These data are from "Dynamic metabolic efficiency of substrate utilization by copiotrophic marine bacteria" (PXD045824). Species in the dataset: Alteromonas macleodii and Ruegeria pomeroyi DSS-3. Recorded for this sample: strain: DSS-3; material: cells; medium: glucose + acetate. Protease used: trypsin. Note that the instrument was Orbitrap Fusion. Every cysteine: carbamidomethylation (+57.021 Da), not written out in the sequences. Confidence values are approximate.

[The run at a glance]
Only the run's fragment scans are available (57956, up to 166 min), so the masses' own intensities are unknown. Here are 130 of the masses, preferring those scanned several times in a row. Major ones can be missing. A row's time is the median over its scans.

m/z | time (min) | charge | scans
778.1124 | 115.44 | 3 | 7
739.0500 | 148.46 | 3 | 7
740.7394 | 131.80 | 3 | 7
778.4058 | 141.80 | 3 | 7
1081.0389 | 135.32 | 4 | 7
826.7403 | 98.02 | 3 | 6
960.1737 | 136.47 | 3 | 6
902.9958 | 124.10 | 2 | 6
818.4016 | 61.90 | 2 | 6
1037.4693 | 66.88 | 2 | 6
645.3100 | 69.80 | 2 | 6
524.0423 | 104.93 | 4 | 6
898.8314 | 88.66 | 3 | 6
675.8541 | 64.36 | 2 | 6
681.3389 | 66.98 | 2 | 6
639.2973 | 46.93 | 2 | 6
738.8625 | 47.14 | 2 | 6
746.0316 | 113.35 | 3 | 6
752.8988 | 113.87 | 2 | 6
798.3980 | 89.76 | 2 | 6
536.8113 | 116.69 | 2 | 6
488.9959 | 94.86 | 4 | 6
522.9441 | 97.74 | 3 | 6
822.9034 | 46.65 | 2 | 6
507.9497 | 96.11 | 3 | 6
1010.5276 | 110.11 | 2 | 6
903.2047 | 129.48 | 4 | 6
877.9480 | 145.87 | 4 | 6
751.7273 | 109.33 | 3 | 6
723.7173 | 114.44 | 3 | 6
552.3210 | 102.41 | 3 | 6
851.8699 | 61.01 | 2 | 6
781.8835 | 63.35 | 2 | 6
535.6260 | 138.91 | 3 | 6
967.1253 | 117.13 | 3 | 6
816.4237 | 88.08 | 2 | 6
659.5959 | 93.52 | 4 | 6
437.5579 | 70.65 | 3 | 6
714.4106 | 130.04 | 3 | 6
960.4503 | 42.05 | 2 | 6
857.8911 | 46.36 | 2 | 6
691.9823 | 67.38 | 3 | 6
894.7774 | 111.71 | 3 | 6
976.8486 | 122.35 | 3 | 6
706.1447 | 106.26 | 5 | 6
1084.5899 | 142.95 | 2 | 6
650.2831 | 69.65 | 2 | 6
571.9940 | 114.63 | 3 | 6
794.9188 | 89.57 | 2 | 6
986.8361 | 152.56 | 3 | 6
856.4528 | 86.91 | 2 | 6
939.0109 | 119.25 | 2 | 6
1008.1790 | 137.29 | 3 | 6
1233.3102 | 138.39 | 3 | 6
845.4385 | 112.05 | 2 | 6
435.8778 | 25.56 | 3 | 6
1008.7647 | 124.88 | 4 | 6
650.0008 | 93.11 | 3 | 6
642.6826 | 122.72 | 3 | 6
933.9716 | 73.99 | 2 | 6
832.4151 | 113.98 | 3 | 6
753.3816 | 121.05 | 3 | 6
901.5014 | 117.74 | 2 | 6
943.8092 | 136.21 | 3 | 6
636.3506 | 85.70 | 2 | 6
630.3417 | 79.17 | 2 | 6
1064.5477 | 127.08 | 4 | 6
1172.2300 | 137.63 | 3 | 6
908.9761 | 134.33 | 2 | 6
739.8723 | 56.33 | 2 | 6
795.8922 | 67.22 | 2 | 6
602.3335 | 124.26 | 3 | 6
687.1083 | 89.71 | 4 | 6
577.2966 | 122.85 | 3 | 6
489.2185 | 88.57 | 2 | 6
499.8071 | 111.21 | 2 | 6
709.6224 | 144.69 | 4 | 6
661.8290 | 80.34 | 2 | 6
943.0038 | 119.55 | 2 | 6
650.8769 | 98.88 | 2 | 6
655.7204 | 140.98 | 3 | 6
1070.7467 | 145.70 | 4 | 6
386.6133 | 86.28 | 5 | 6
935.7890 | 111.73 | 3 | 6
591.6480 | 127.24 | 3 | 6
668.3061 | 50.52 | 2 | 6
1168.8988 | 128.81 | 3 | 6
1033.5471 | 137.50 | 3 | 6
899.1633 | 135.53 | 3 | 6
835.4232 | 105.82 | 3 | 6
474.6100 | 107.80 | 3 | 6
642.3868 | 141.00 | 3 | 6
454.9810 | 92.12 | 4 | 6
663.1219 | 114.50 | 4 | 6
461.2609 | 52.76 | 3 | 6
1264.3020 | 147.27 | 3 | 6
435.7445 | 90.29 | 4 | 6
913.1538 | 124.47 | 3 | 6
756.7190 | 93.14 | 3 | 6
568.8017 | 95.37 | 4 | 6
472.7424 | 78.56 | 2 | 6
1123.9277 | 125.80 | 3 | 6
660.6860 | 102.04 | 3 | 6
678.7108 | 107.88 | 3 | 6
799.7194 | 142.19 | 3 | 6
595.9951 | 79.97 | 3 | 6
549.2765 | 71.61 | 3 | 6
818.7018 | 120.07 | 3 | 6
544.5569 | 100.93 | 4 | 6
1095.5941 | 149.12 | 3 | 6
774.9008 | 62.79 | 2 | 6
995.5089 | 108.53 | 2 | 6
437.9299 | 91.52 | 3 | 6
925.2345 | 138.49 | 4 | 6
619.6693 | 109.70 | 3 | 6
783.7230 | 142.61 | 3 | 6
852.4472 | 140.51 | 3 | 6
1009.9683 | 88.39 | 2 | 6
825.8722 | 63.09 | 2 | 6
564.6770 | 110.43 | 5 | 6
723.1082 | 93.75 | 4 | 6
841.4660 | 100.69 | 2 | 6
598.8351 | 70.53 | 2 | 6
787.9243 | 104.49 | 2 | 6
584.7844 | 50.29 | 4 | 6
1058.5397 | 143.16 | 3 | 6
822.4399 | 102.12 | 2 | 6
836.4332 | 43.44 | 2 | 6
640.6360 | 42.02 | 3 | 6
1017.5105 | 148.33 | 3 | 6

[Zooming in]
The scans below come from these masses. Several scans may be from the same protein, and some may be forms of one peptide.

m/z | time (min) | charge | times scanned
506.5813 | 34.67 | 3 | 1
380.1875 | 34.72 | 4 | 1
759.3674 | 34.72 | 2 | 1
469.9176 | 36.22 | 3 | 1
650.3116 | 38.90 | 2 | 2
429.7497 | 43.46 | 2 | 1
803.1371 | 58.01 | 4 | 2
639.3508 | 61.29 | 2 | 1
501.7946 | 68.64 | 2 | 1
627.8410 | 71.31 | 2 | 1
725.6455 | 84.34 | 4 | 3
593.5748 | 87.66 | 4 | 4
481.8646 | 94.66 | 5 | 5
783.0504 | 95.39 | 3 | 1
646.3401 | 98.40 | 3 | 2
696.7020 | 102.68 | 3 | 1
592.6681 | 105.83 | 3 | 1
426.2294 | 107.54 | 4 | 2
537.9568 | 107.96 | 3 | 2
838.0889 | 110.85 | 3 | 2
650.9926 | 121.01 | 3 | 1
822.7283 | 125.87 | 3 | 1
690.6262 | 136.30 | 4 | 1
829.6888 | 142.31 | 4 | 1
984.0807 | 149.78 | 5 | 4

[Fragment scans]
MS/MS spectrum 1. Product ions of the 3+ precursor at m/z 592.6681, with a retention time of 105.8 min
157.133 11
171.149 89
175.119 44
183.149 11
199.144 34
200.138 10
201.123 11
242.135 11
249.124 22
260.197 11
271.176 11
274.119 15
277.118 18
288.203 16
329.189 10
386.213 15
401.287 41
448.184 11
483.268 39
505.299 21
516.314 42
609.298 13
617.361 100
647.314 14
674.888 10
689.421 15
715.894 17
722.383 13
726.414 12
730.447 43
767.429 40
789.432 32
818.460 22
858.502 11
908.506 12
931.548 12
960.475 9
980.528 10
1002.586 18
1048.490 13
Likeliest peptide: VVFGQDKAIEALSSAIK
Estimated confidence: near certain
Fragment assignments: 171.149 a2, 199.144 b2, 201.123 y4-NH3++, 260.197 y2, 448.184 internal-FGQD, 505.299 y5, 689.421 y7, 715.894 y14++, 789.432 y15++, 818.460 y8, 931.548 y9, 1002.586 y10
Probable co-eluting peptide: AKEFELSDGALTDIIR, charge 3, m/z 593.31; its peaks: 175.119 y1, 200.138 b2, 288.203 y2, 401.287 y3, 516.314 y4, 617.361 y5, 730.447 y6, 858.502 y8, 1048.490 b10

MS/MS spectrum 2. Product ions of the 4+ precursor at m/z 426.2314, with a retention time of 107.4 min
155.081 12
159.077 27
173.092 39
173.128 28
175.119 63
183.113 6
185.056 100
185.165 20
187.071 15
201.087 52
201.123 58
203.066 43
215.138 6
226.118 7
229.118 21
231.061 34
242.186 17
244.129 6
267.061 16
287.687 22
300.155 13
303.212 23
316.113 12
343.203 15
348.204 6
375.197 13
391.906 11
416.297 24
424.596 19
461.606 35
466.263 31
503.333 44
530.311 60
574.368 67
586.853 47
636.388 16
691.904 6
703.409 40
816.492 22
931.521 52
Likeliest peptide: DDAEVLKDLEASLKR
Estimated confidence: near certain
Fragment assignments: 159.077 internal-AS, 173.092 internal-AE-CO, 173.128 internal-SL-CO, 175.119 y1, 183.113 internal-SL-H2O, 187.071 internal-DA, 201.087 internal-AE, 201.123 internal-SL, 203.066 a2, 229.118 internal-EV, 231.061 b2, 242.186 internal-LK, 244.129 internal-KD, 287.687 y5++, 300.155 internal-AEV, 303.212 y2, 316.113 internal-DAE, 343.203 y6-H2O++, 416.297 y3, 424.596 y11+++, 466.263 y8++, 503.333 y4, 530.311 y9++, 574.368 y5, 586.853 y10++, 636.388 y11++, 691.904 y12-H2O++, 703.409 y6, 816.492 y7, 931.521 y8

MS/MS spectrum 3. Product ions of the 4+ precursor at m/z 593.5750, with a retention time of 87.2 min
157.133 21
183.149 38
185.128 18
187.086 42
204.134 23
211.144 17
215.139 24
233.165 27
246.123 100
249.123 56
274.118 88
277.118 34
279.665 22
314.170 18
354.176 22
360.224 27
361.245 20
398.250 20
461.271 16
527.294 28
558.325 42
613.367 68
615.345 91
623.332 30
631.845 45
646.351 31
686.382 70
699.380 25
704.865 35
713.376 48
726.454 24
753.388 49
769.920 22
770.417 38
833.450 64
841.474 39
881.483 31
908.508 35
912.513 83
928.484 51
Likeliest peptide: AGLREPEKPIGNYLFAGPTGVGK
Estimated confidence: near certain
Fragment assignments: 183.149 internal-PI-CO, 204.134 y2, 211.144 internal-PI, 279.665 y6++, 360.224 y4, 398.250 b4, 461.271 y5, 527.294 b5, 558.325 y6, 615.345 y7, 623.332 b12-NH3++, 631.845 b12++, 686.382 y8, 704.865 b13-NH3++, 713.376 b13++, 753.388 b7, 769.920 b14++, 770.417 b14++ 13C, 833.450 y9, 881.483 b8
Probable co-eluting peptide: SWADLPANAIK, charge 2, m/z 593.32; its peaks: 274.118 b2, 613.367 y6, 726.454 y7, 841.474 y8, 912.513 y9

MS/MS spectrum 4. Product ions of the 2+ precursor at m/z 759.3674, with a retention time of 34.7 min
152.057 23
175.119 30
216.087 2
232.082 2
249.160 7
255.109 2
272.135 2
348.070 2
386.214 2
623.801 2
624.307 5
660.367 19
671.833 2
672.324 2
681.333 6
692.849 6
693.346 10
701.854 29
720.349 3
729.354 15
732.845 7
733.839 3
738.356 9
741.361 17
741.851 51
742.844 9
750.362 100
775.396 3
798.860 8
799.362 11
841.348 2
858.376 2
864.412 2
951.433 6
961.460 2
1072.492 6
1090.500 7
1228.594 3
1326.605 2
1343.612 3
Likeliest peptide: DRREGEDTAAIER
Estimated confidence: near certain
Fragment assignments: 175.119 y1, 255.109 b2-NH3, 272.135 b2, 623.801 y11++, 660.367 y6, 692.849 y12-H2O++, 693.346 y12-NH3++, 701.854 y12++, 750.362 parent-H2O++, 775.396 y7, 841.348 b7-NH3, 858.376 b7, 961.460 y9, 1072.492 y10-H2O, 1090.500 y10, 1228.594 y11-H2O, 1326.605 b12-NH3, 1343.612 b12

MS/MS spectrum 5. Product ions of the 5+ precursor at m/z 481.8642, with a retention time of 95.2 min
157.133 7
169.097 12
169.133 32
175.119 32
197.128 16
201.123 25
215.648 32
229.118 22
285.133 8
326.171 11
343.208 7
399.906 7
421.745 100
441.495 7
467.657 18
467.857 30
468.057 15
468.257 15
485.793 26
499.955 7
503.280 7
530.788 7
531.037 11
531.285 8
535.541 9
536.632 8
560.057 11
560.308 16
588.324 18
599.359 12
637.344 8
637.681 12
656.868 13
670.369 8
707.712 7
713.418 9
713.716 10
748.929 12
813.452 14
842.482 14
Likeliest peptide: ARGVHQKPMVAVPNNVFGQLSR
Estimated confidence: long shot
Fragment assignments: 175.119 y1, 467.657 y21^5, 467.857 y21^5 13C, 468.057 y21^5 13C2, 468.257 y21^5 13C3, 503.280 b9++, 560.308 y5, 588.324 b11++, 707.712 y19+++

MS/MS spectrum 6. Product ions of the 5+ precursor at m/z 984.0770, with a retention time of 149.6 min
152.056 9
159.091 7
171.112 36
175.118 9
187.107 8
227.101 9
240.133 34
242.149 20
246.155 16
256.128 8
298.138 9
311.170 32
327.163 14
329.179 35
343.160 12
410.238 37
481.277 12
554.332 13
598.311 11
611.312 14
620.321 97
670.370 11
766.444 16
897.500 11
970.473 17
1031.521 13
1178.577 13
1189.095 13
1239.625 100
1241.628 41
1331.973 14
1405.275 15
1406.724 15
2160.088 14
Likeliest peptide: no peptide assigned

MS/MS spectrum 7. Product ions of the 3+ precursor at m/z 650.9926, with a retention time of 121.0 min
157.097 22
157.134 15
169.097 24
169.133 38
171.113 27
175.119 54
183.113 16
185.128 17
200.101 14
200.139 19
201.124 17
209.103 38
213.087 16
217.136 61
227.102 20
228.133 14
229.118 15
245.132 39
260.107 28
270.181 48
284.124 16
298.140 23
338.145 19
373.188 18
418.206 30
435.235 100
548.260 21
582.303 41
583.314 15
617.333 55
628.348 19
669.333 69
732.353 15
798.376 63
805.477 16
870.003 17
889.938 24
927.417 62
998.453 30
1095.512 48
Likeliest peptide: GVLMQVLDPAEESFPYR
Estimated confidence: near certain
Fragment assignments: 157.097 b2, 169.097 internal-PA, 175.119 y1, 200.139 internal-QV-CO, 201.124 internal-LD-CO, 213.087 internal-DP, 217.136 internal-LM-CO, 228.133 internal-QV, 229.118 internal-LD, 245.132 internal-LM, 260.107 internal-MQ, 270.181 b3, 284.124 internal-DPA, 298.140 internal-PAE, 373.188 internal-LMQ, 418.206 y3-NH3, 435.235 y3, 548.260 y9++, 582.303 y4, 628.348 b6, 669.333 y5, 798.376 y6, 927.417 y7, 998.453 y8, 1095.512 y9

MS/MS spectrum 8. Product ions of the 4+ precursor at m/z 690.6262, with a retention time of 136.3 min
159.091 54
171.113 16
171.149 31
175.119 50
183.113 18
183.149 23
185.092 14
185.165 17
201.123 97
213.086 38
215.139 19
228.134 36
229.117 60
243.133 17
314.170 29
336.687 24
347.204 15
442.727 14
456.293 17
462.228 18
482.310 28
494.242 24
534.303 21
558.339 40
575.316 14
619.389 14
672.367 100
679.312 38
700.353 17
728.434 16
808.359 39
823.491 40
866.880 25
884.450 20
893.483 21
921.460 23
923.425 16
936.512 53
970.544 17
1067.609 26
Likeliest peptide: VVDITSTALPTLHALLETPDPLDTAR
Estimated confidence: very likely
Fragment assignments: 171.149 a2, 175.119 y1, 314.170 b3, 336.687 y6++, 347.204 y3, 442.727 y8++, 462.228 y4, 575.316 y5, 672.367 y6, 884.450 y8

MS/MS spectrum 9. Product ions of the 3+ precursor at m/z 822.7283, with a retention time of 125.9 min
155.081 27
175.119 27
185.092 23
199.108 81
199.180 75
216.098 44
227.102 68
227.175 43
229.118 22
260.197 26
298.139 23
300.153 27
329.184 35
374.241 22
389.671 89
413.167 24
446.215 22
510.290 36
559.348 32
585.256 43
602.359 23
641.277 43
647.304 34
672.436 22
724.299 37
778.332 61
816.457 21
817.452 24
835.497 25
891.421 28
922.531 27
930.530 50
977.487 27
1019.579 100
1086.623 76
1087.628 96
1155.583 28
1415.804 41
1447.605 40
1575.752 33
Likeliest peptide: PEADIDHIYDYDPSYIADILK
Estimated confidence: near certain
Fragment assignments: 185.092 internal-PS, 199.108 a2, 199.180 internal-IL-CO, 227.102 b2, 227.175 internal-IL, 229.118 internal-DI, 260.197 y2, 298.139 b3, 300.153 internal-ADI, 389.671 b7++, 413.167 b4, 446.215 b8++, 510.290 y9++, 559.348 y5, 585.256 b10++, 641.277 b6, 647.304 internal-PSYIAD, 672.436 y6, 724.299 b12++, 778.332 b7, 835.497 y7, 891.421 b8, 922.531 y8, 1019.579 y9, 1447.605 b12, 1575.752 y13

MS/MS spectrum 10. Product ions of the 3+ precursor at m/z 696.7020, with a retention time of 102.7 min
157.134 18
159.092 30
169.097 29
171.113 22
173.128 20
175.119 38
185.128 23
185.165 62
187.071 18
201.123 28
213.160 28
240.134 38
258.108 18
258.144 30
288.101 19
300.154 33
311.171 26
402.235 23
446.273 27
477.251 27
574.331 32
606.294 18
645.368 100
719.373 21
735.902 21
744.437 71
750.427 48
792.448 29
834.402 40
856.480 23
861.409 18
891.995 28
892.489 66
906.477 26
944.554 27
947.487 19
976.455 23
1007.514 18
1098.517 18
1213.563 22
Likeliest peptide: SSMAQISRDPASIVAQTIGR
Estimated confidence: near certain
Fragment assignments: 175.119 y1, 288.101 b3-H2O, 446.273 y4, 574.331 y5, 645.368 y6, 735.902 y14++, 744.437 y7, 792.448 y15++, 856.480 y16++, 891.995 y17++, 944.554 y9, 976.455 b9, 1213.563 b12-H2O

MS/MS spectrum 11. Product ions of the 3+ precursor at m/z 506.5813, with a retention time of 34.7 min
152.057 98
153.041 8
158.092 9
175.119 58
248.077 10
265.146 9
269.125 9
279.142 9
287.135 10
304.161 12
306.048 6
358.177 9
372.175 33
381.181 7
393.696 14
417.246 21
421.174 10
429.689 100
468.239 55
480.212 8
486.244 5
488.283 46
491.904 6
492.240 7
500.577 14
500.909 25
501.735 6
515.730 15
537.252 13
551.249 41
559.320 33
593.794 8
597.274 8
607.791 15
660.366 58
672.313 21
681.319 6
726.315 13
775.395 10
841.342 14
Same neutral mass as scan 4, at another charge and at about the same time. Shared peaks include that scan's y1, y6 and y7.
Likeliest peptide: DRREGEDTAAIER
Estimated confidence: near certain
Fragment assignments: 158.092 y1-NH3, 175.119 y1, 279.142 b4++, 287.135 y2-NH3, 304.161 y2, 372.175 b6++, 417.246 y3, 421.174 b7-NH3++, 429.689 b7++, 468.239 y12+++, 480.212 b8++, 488.283 y4, 500.577 parent-H2O+++, 500.909 parent-NH3+++, 515.730 b9++, 551.249 b10++, 559.320 y5, 597.274 b5-NH3, 607.791 b11++, 660.366 y6, 672.313 b12++, 726.315 b6-NH3, 775.395 y7, 841.342 b7-NH3

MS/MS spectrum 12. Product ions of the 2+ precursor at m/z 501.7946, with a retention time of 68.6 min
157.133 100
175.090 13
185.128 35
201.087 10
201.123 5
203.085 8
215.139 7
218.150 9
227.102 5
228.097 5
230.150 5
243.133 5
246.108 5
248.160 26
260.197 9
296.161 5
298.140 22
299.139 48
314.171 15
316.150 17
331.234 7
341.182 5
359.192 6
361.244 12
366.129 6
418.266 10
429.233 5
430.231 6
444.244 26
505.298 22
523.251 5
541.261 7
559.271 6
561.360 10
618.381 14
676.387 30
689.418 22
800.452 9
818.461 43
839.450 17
Relative to scan 1, the neutral mass is about 773.41 Da lighter. Recurring here: scan 1's y2, y5, y7 and y8.
Likeliest peptide: AIEALSSAIK
Estimated confidence: near certain
Fragment assignments: 157.133 a2, 185.128 b2, 201.087 internal-EA, 201.123 internal-LS, 215.139 internal-IE-CO, 228.097 internal-SSA-H2O, 243.133 internal-IE, 246.108 internal-SSA, 260.197 y2, 296.161 b3-H2O, 314.171 b3, 331.234 y3, 359.192 internal-ALSS, 418.266 y4, 505.298 y5, 618.381 y6, 689.418 y7, 800.452 y8-H2O, 818.461 y8
Probable co-eluting peptide: YYDSLLTK, charge 2, m/z 501.76; its peaks: 248.160 y2, 361.244 y3, 561.360 y5, 676.387 y6, 839.450 y7

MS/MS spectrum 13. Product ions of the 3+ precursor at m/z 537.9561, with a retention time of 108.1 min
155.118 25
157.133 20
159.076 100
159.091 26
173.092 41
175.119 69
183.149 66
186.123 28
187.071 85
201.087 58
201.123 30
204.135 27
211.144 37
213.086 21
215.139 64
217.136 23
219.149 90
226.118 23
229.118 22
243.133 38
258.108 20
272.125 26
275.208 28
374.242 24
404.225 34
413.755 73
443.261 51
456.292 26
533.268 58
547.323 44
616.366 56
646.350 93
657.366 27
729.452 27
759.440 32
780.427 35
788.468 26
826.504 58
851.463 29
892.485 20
Likeliest peptide: LEEMAHLLQPFGVK
Estimated confidence: toss-up
Fragment assignments: 215.139 a2, 243.133 b2, 533.268 b9++, 547.323 y5, 788.468 y7

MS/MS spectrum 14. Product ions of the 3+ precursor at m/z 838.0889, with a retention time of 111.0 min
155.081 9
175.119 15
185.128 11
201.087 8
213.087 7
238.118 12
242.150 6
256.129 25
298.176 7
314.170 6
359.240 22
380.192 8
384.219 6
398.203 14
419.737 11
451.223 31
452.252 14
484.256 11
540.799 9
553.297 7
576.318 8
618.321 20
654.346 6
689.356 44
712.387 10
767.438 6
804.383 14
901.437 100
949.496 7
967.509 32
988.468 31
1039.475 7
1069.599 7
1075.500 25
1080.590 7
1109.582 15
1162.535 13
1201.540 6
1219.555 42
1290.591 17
Likeliest peptide: AAPGTPVTTLAELAGSSSPDAGSDALR
Estimated confidence: near certain
Fragment assignments: 155.081 internal-PG, 175.119 y1, 185.128 internal-LA, 201.087 internal-AE, 213.087 internal-PD, 238.118 internal-PGT-H2O, 242.150 internal-LAG, 256.129 internal-PGT, 298.176 internal-TPV, 314.170 internal-LAE, 359.240 y3, 380.192 b5-H2O, 398.203 b5, 451.223 y9++, 452.252 internal-PGTPV, 553.297 internal-PGTPVT, 576.318 b7-H2O, 618.321 y6, 689.356 y7, 804.383 y8, 901.437 y9, 988.468 y10, 1075.500 y11, 1109.582 b12, 1162.535 y12, 1201.540 y13-H2O, 1219.555 y13, 1290.591 y14

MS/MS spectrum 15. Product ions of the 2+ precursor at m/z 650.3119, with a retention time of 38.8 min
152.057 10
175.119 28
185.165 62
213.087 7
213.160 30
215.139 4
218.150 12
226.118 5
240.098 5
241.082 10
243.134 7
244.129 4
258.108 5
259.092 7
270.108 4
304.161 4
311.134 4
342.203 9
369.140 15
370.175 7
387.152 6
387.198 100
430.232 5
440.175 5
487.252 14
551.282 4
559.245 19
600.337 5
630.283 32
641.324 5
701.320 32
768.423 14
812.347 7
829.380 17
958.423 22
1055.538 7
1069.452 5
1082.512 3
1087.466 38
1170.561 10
Likeliest peptide: VIEEQAAGDPDR
Estimated confidence: near certain
Fragment assignments: 175.119 y1, 185.165 a2, 213.087 internal-DP, 213.160 b2, 215.139 internal-IE-CO, 240.098 internal-EQ-H2O, 241.082 internal-EE-H2O, 243.134 internal-IE, 258.108 internal-EQ, 259.092 internal-EE, 270.108 internal-GDP, 342.203 b3, 369.140 internal-EEQ-H2O, 370.175 y3-NH3, 387.152 internal-EEQ, 387.198 y3, 559.245 y5, 630.283 y6, 701.320 y7, 812.347 y8-NH3, 829.380 y8, 958.423 y9, 1069.452 y10-H2O, 1087.466 y10

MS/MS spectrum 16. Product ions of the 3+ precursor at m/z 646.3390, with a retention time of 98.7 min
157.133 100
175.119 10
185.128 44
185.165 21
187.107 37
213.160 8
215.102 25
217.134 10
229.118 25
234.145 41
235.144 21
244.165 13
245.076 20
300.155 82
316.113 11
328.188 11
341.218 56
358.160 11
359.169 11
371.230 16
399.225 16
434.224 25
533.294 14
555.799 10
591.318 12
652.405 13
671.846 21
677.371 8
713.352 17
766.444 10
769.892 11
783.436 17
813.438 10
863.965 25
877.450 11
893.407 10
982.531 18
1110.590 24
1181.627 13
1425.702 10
Likeliest peptide: AIDVIDEAGAAQHLVAESK
Estimated confidence: near certain
Fragment assignments: 157.133 a2, 185.128 b2, 185.165 internal-VI-CO, 187.107 internal-DV-CO, 213.160 internal-VI, 215.102 internal-DV, 229.118 internal-ID, 234.145 y2, 245.076 internal-DE, 300.155 b3, 316.113 internal-DEA, 328.188 internal-IDV, 358.160 internal-IDE, 371.230 a4, 399.225 b4, 434.224 y4, 533.294 y5, 555.799 y11++, 591.318 y12++, 713.352 y14++, 769.892 y15++, 783.436 y7, 982.531 y9, 1110.590 y11, 1181.627 y12, 1425.702 y14

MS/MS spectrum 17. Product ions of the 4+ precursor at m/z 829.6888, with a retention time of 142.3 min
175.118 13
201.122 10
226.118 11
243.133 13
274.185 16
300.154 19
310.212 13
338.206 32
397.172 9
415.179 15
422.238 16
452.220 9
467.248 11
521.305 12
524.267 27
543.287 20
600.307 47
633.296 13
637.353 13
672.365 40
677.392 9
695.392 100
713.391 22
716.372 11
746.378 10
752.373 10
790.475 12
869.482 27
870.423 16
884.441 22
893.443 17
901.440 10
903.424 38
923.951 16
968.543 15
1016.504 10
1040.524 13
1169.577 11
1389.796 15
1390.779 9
Compared with scan 8, the neutral mass is about 556.25 Da heavier. Recurring here: scan 8's y1, y6 and y8. Shifted by that mass: scan 8's b3 to 870.423 (b8 here).
Likeliest peptide: LDGDRVVDITSTALPTLHALLETPDPLDTAR
Estimated confidence: toss-up
Fragment assignments: 175.118 y1, 201.122 a2, 672.365 y6, 870.423 b8, 884.441 y8

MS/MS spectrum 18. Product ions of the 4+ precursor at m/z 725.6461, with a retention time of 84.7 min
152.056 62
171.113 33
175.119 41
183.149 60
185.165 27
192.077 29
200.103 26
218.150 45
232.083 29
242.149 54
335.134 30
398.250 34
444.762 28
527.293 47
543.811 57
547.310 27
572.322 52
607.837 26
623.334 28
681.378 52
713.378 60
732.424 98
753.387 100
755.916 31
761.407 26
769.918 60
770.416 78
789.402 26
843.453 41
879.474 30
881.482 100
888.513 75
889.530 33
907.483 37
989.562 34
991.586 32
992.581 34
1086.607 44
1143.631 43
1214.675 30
Compared with scan 3, the neutral mass is about 528.28 Da heavier. Recurring here: that scan's b4, b5, b7, b8, b13++ and b14++. Moved by the same mass, divided by the ion's charge: scan 3's y2 to 732.424 (y7 here), y4 to 888.513 (y9 here), y5 to 989.562 (y10 here), y6 to 1086.607 (y11 here), y6++ to 543.811 (y11++ here).
Likeliest peptide: AGLREPEKPIGNYLFAGPTGVGKTEVAK
Estimated confidence: near certain
Fragment assignments: 171.113 internal-GL, 218.150 y2, 242.149 b3, 335.134 internal-GNY, 398.250 b4, 444.762 y9++, 527.293 b5, 543.811 y11++, 547.310 y5, 572.322 y12++, 607.837 y13++, 623.334 b12-NH3++, 681.378 y14++, 713.378 b13++, 732.424 y7, 753.387 b7, 761.407 b14-NH3++, 769.918 b14++, 770.416 b14++ 13C, 843.453 b15++, 881.482 b8, 888.513 y9, 907.483 b17++, 989.562 y10, 1086.607 y11, 1143.631 y12, 1214.675 y13

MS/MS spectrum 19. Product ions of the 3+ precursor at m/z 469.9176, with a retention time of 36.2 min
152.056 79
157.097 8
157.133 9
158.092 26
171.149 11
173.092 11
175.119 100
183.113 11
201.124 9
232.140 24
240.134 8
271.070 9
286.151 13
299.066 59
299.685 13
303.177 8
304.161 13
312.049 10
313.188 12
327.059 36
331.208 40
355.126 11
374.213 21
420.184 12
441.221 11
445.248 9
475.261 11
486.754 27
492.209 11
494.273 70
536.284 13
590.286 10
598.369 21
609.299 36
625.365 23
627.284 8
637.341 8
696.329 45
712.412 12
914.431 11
Likeliest peptide: RKIEANSDYVGR
Estimated confidence: near certain
Fragment assignments: 157.097 internal-VG, 158.092 y1-NH3, 175.119 y1, 232.140 y2, 299.685 b5++, 331.208 y3, 494.273 y4, 598.369 b5, 609.299 y5, 696.329 y6, 712.412 b6

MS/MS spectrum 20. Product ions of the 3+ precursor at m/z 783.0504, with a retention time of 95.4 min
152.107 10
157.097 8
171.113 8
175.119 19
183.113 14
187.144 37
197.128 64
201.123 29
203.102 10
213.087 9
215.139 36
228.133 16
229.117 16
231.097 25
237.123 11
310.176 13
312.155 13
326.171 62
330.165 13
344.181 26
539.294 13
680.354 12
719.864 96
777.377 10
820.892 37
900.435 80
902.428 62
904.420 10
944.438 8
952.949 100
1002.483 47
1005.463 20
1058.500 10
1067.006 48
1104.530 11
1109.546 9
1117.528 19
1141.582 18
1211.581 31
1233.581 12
Likeliest peptide: LTEVTYSDARPVDGYGPGFFR
Estimated confidence: near certain
Fragment assignments: 175.119 y1, 183.113 internal-VT-H2O, 187.144 a2, 197.128 b2-H2O, 201.123 internal-VT, 203.102 internal-TE-CO, 213.087 internal-TE-H2O, 215.139 b2, 229.117 internal-EV, 231.097 internal-TE, 312.155 internal-PVD, 326.171 b3-H2O, 330.165 internal-TEV, 344.181 b3, 680.354 y6, 719.864 y13++, 777.377 y14++, 820.892 y15++, 900.435 y8, 902.428 y16++, 944.438 y17-NH3++, 952.949 y17++, 1002.483 y18++, 1058.500 y19-NH3++, 1067.006 y19++, 1117.528 y20++, 1211.581 y11

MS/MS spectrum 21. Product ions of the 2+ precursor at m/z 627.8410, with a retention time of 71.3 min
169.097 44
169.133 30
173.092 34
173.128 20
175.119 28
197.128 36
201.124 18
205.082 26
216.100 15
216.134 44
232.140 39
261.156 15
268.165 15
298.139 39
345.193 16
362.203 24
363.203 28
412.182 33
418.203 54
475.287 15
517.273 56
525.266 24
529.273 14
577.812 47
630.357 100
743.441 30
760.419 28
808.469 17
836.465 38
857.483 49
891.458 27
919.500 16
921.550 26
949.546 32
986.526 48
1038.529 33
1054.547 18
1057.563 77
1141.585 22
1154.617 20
Likeliest peptide: ISGDRPPLLTAD
Estimated confidence: very likely
Fragment assignments: 173.128 a2, 201.124 b2, 205.082 y2, 529.273 b5, 808.469 a8, 836.465 b8, 921.550 a9, 949.546 b9, 1054.547 y10, 1141.585 y11
Probable co-eluting peptide: VPAENILVGEGR, charge 2, m/z 627.35; its peaks: 175.119 y1, 197.128 b2, 232.140 y2, 268.165 b3, 418.203 y4, 517.273 y5, 630.357 y6, 743.441 y7, 857.483 y8, 986.526 y9, 1057.563 y10, 1154.617 y11

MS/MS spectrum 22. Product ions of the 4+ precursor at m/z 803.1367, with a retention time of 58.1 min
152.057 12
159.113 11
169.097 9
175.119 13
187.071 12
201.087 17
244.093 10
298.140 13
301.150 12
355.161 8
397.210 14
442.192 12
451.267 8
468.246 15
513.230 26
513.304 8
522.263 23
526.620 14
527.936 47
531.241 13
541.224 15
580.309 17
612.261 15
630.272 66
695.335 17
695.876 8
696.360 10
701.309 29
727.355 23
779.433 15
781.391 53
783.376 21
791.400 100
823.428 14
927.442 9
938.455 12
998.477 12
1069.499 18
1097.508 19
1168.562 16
Likeliest peptide: none found

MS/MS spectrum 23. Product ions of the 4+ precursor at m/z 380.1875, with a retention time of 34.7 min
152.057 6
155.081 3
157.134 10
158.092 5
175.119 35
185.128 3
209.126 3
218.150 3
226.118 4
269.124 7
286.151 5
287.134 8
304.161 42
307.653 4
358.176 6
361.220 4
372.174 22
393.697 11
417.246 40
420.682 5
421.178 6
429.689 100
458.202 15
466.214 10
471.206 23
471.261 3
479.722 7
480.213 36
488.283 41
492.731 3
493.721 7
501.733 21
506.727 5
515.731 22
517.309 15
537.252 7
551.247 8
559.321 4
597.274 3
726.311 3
Same neutral mass as scan 11, in a different charge state and at about the same time. Shared peaks include scan 11's b8++, b9++, b10++, y1, y2, y3, y4 and y5.
Likeliest peptide: DRREGEDTAAIER
Estimated confidence: near certain
Fragment assignments: 157.134 internal-AI-CO, 158.092 y1-NH3, 175.119 y1, 185.128 internal-AI, 209.126 y3++, 286.151 y2-H2O, 287.134 y2-NH3, 304.161 y2, 307.653 b5++, 372.174 b6++, 417.246 y3, 420.682 b7-H2O++, 421.178 b7-NH3++, 429.689 b7++, 471.206 b8-H2O++, 471.261 y4-NH3, 480.213 b8++, 488.283 y4, 506.727 b9-H2O++, 515.731 b9++, 551.247 b10++, 559.321 y5, 597.274 b5-NH3, 726.311 b6-NH3

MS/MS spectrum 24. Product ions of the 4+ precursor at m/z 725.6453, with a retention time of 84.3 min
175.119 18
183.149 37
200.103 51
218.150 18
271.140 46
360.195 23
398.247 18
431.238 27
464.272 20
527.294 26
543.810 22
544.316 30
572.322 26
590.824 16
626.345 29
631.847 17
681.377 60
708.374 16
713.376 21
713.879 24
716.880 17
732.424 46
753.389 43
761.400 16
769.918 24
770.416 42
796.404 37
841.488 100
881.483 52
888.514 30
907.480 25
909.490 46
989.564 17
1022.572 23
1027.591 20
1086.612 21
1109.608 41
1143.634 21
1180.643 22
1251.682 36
The same precursor as scan 18 and at about the same time. Recurring here: that scan's y7, y9, y10, y11, y11++, y12, y12++ and y14++.
Likeliest peptide: AGLREPEKPIGNYLFAGPTGVGKTEVAK
Estimated confidence: very likely
Fragment assignments: 218.150 y2, 398.247 b4, 527.294 b5, 543.810 y11++, 572.322 y12++, 631.847 b12++, 681.377 y14++, 713.376 b13++, 713.879 b13++ 13C, 732.424 y7, 753.389 b7, 761.400 b14-NH3++, 769.918 b14++, 770.416 b14++ 13C, 881.483 b8, 888.514 y9, 907.480 b17++, 989.564 y10, 1086.612 y11, 1143.634 y12

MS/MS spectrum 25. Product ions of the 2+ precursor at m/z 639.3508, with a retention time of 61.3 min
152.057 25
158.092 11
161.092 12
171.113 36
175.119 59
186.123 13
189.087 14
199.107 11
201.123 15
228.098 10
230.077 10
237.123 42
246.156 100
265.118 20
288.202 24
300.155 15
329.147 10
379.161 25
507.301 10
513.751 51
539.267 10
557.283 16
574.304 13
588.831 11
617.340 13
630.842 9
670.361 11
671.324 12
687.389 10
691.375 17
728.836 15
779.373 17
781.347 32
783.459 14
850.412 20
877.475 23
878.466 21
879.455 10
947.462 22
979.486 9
Likeliest peptide: TYNVLLGEGRR
Estimated confidence: near certain
Fragment assignments: 158.092 y1-NH3, 175.119 y1, 237.123 a2, 265.118 b2, 300.155 internal-LGE, 379.161 b3, 507.301 y9++, 557.283 y5-NH3, 574.304 y5, 588.831 y10++, 630.842 parent-NH3++, 670.361 y6-NH3, 687.389 y6

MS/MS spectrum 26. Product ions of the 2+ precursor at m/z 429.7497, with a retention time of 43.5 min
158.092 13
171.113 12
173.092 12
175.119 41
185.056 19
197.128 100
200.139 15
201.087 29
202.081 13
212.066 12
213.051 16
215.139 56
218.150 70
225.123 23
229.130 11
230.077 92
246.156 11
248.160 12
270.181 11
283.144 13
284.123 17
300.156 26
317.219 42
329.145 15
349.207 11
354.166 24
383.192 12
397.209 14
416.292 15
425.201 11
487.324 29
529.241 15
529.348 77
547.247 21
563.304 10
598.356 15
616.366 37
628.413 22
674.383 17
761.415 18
Likeliest peptide: EIEAVVAK
Estimated confidence: near certain
Fragment assignments: 200.139 y2-H2O, 215.139 a2, 218.150 y2, 225.123 b2-H2O, 270.181 internal-AVV, 300.156 internal-EAV, 317.219 y3, 354.166 b3-H2O, 425.201 b4-H2O, 487.324 y5, 598.356 y6-H2O, 616.366 y6

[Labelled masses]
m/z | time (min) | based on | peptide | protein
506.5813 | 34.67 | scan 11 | DRREGEDTAAIER | clpA
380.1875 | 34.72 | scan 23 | DRREGEDTAAIER | clpA
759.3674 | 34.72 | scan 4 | DRREGEDTAAIER | clpA
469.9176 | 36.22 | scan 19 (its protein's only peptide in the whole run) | RKIEANSDYVGR | DUF1178 family protein (Q5LP00) (rests on one peptide)
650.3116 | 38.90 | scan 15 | VIEEQAAGDPDR | Fumarylacetoacetase-like C-terminal domain-containing protein (Q5LQR9)
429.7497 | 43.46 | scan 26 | EIEAVVAK | clpA
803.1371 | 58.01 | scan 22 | unlabelled | -
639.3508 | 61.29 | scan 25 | TYNVLLGEGRR | Mth938-like domain-containing protein (Q5LR14)
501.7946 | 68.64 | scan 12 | AIEALSSAIK | clpA
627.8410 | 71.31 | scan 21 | ISGDRPPLLTAD | clpA
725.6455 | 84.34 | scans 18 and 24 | AGLREPEKPIGNYLFAGPTGVGKTEVAK | clpA
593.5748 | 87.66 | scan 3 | AGLREPEKPIGNYLFAGPTGVGK | clpA
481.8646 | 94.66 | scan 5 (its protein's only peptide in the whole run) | ARGVHQKPMVAVPNNVFGQLSR (only a guess) | Methyltransferase domain protein (A0AB36FKG0), if the peptide is right (rests on one peptide)
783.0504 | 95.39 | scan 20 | LTEVTYSDARPVDGYGPGFFR | Mth938-like domain-containing protein (Q5LR14)
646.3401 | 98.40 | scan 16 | AIDVIDEAGAAQHLVAESK | clpA
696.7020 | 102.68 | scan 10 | SSMAQISRDPASIVAQTIGR | Fumarylacetoacetase-like C-terminal domain-containing protein (Q5LQR9)
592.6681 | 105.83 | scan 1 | VVFGQDKAIEALSSAIK | clpA
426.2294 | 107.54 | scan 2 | DDAEVLKDLEASLKR | clpA
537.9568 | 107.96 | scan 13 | LEEMAHLLQPFGVK (uncertain) | SPO0007, if the peptide is right
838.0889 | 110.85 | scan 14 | AAPGTPVTTLAELAGSSSPDAGSDALR | Fumarylacetoacetase-like C-terminal domain-containing protein (Q5LQR9)
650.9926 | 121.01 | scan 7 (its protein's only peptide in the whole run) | GVLMQVLDPAEESFPYR | DUF58 domain-containing protein (Q5LWS9) (rests on one peptide)
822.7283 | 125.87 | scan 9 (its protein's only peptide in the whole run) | PEADIDHIYDYDPSYIADILK | CoA-binding domain protein (Q5LQV8) (rests on one peptide)
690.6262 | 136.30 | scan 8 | VVDITSTALPTLHALLETPDPLDTAR | Fumarylacetoacetase-like C-terminal domain-containing protein (Q5LQR9)
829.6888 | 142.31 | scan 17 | LDGDRVVDITSTALPTLHALLETPDPLDTAR (uncertain) | Fumarylacetoacetase-like C-terminal domain-containing protein (Q5LQR9), if the peptide is right
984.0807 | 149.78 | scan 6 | unlabelled | -

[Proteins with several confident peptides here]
- Scans 1, 2, 3, 4, 11, 12, 16, 18, 21, 23, 24 and 26: 9 peptides of ATP-dependent Clp protease, ATP-binding subunit ClpA (clpA, Q5LNN4). These scans cover residues 410-428, 437-444, 456-487, 491-518, 634-646 and 764-775 of its 775 residues.
- Scans 8, 10, 14 and 15: 4 peptides of Fumarylacetoacetase-like C-terminal domain-containing protein (SPO2419, Q5LQR9). These scans cover residues 34-86, 111-122 and 287-306 of its 383 residues. Scan 17 may belong here too.
- Scans 20 and 25: 2 peptides of Mth938-like domain-containing protein (SPO2318, Q5LR14). These scans cover residues 3-23 and 99-109 of its 117 residues.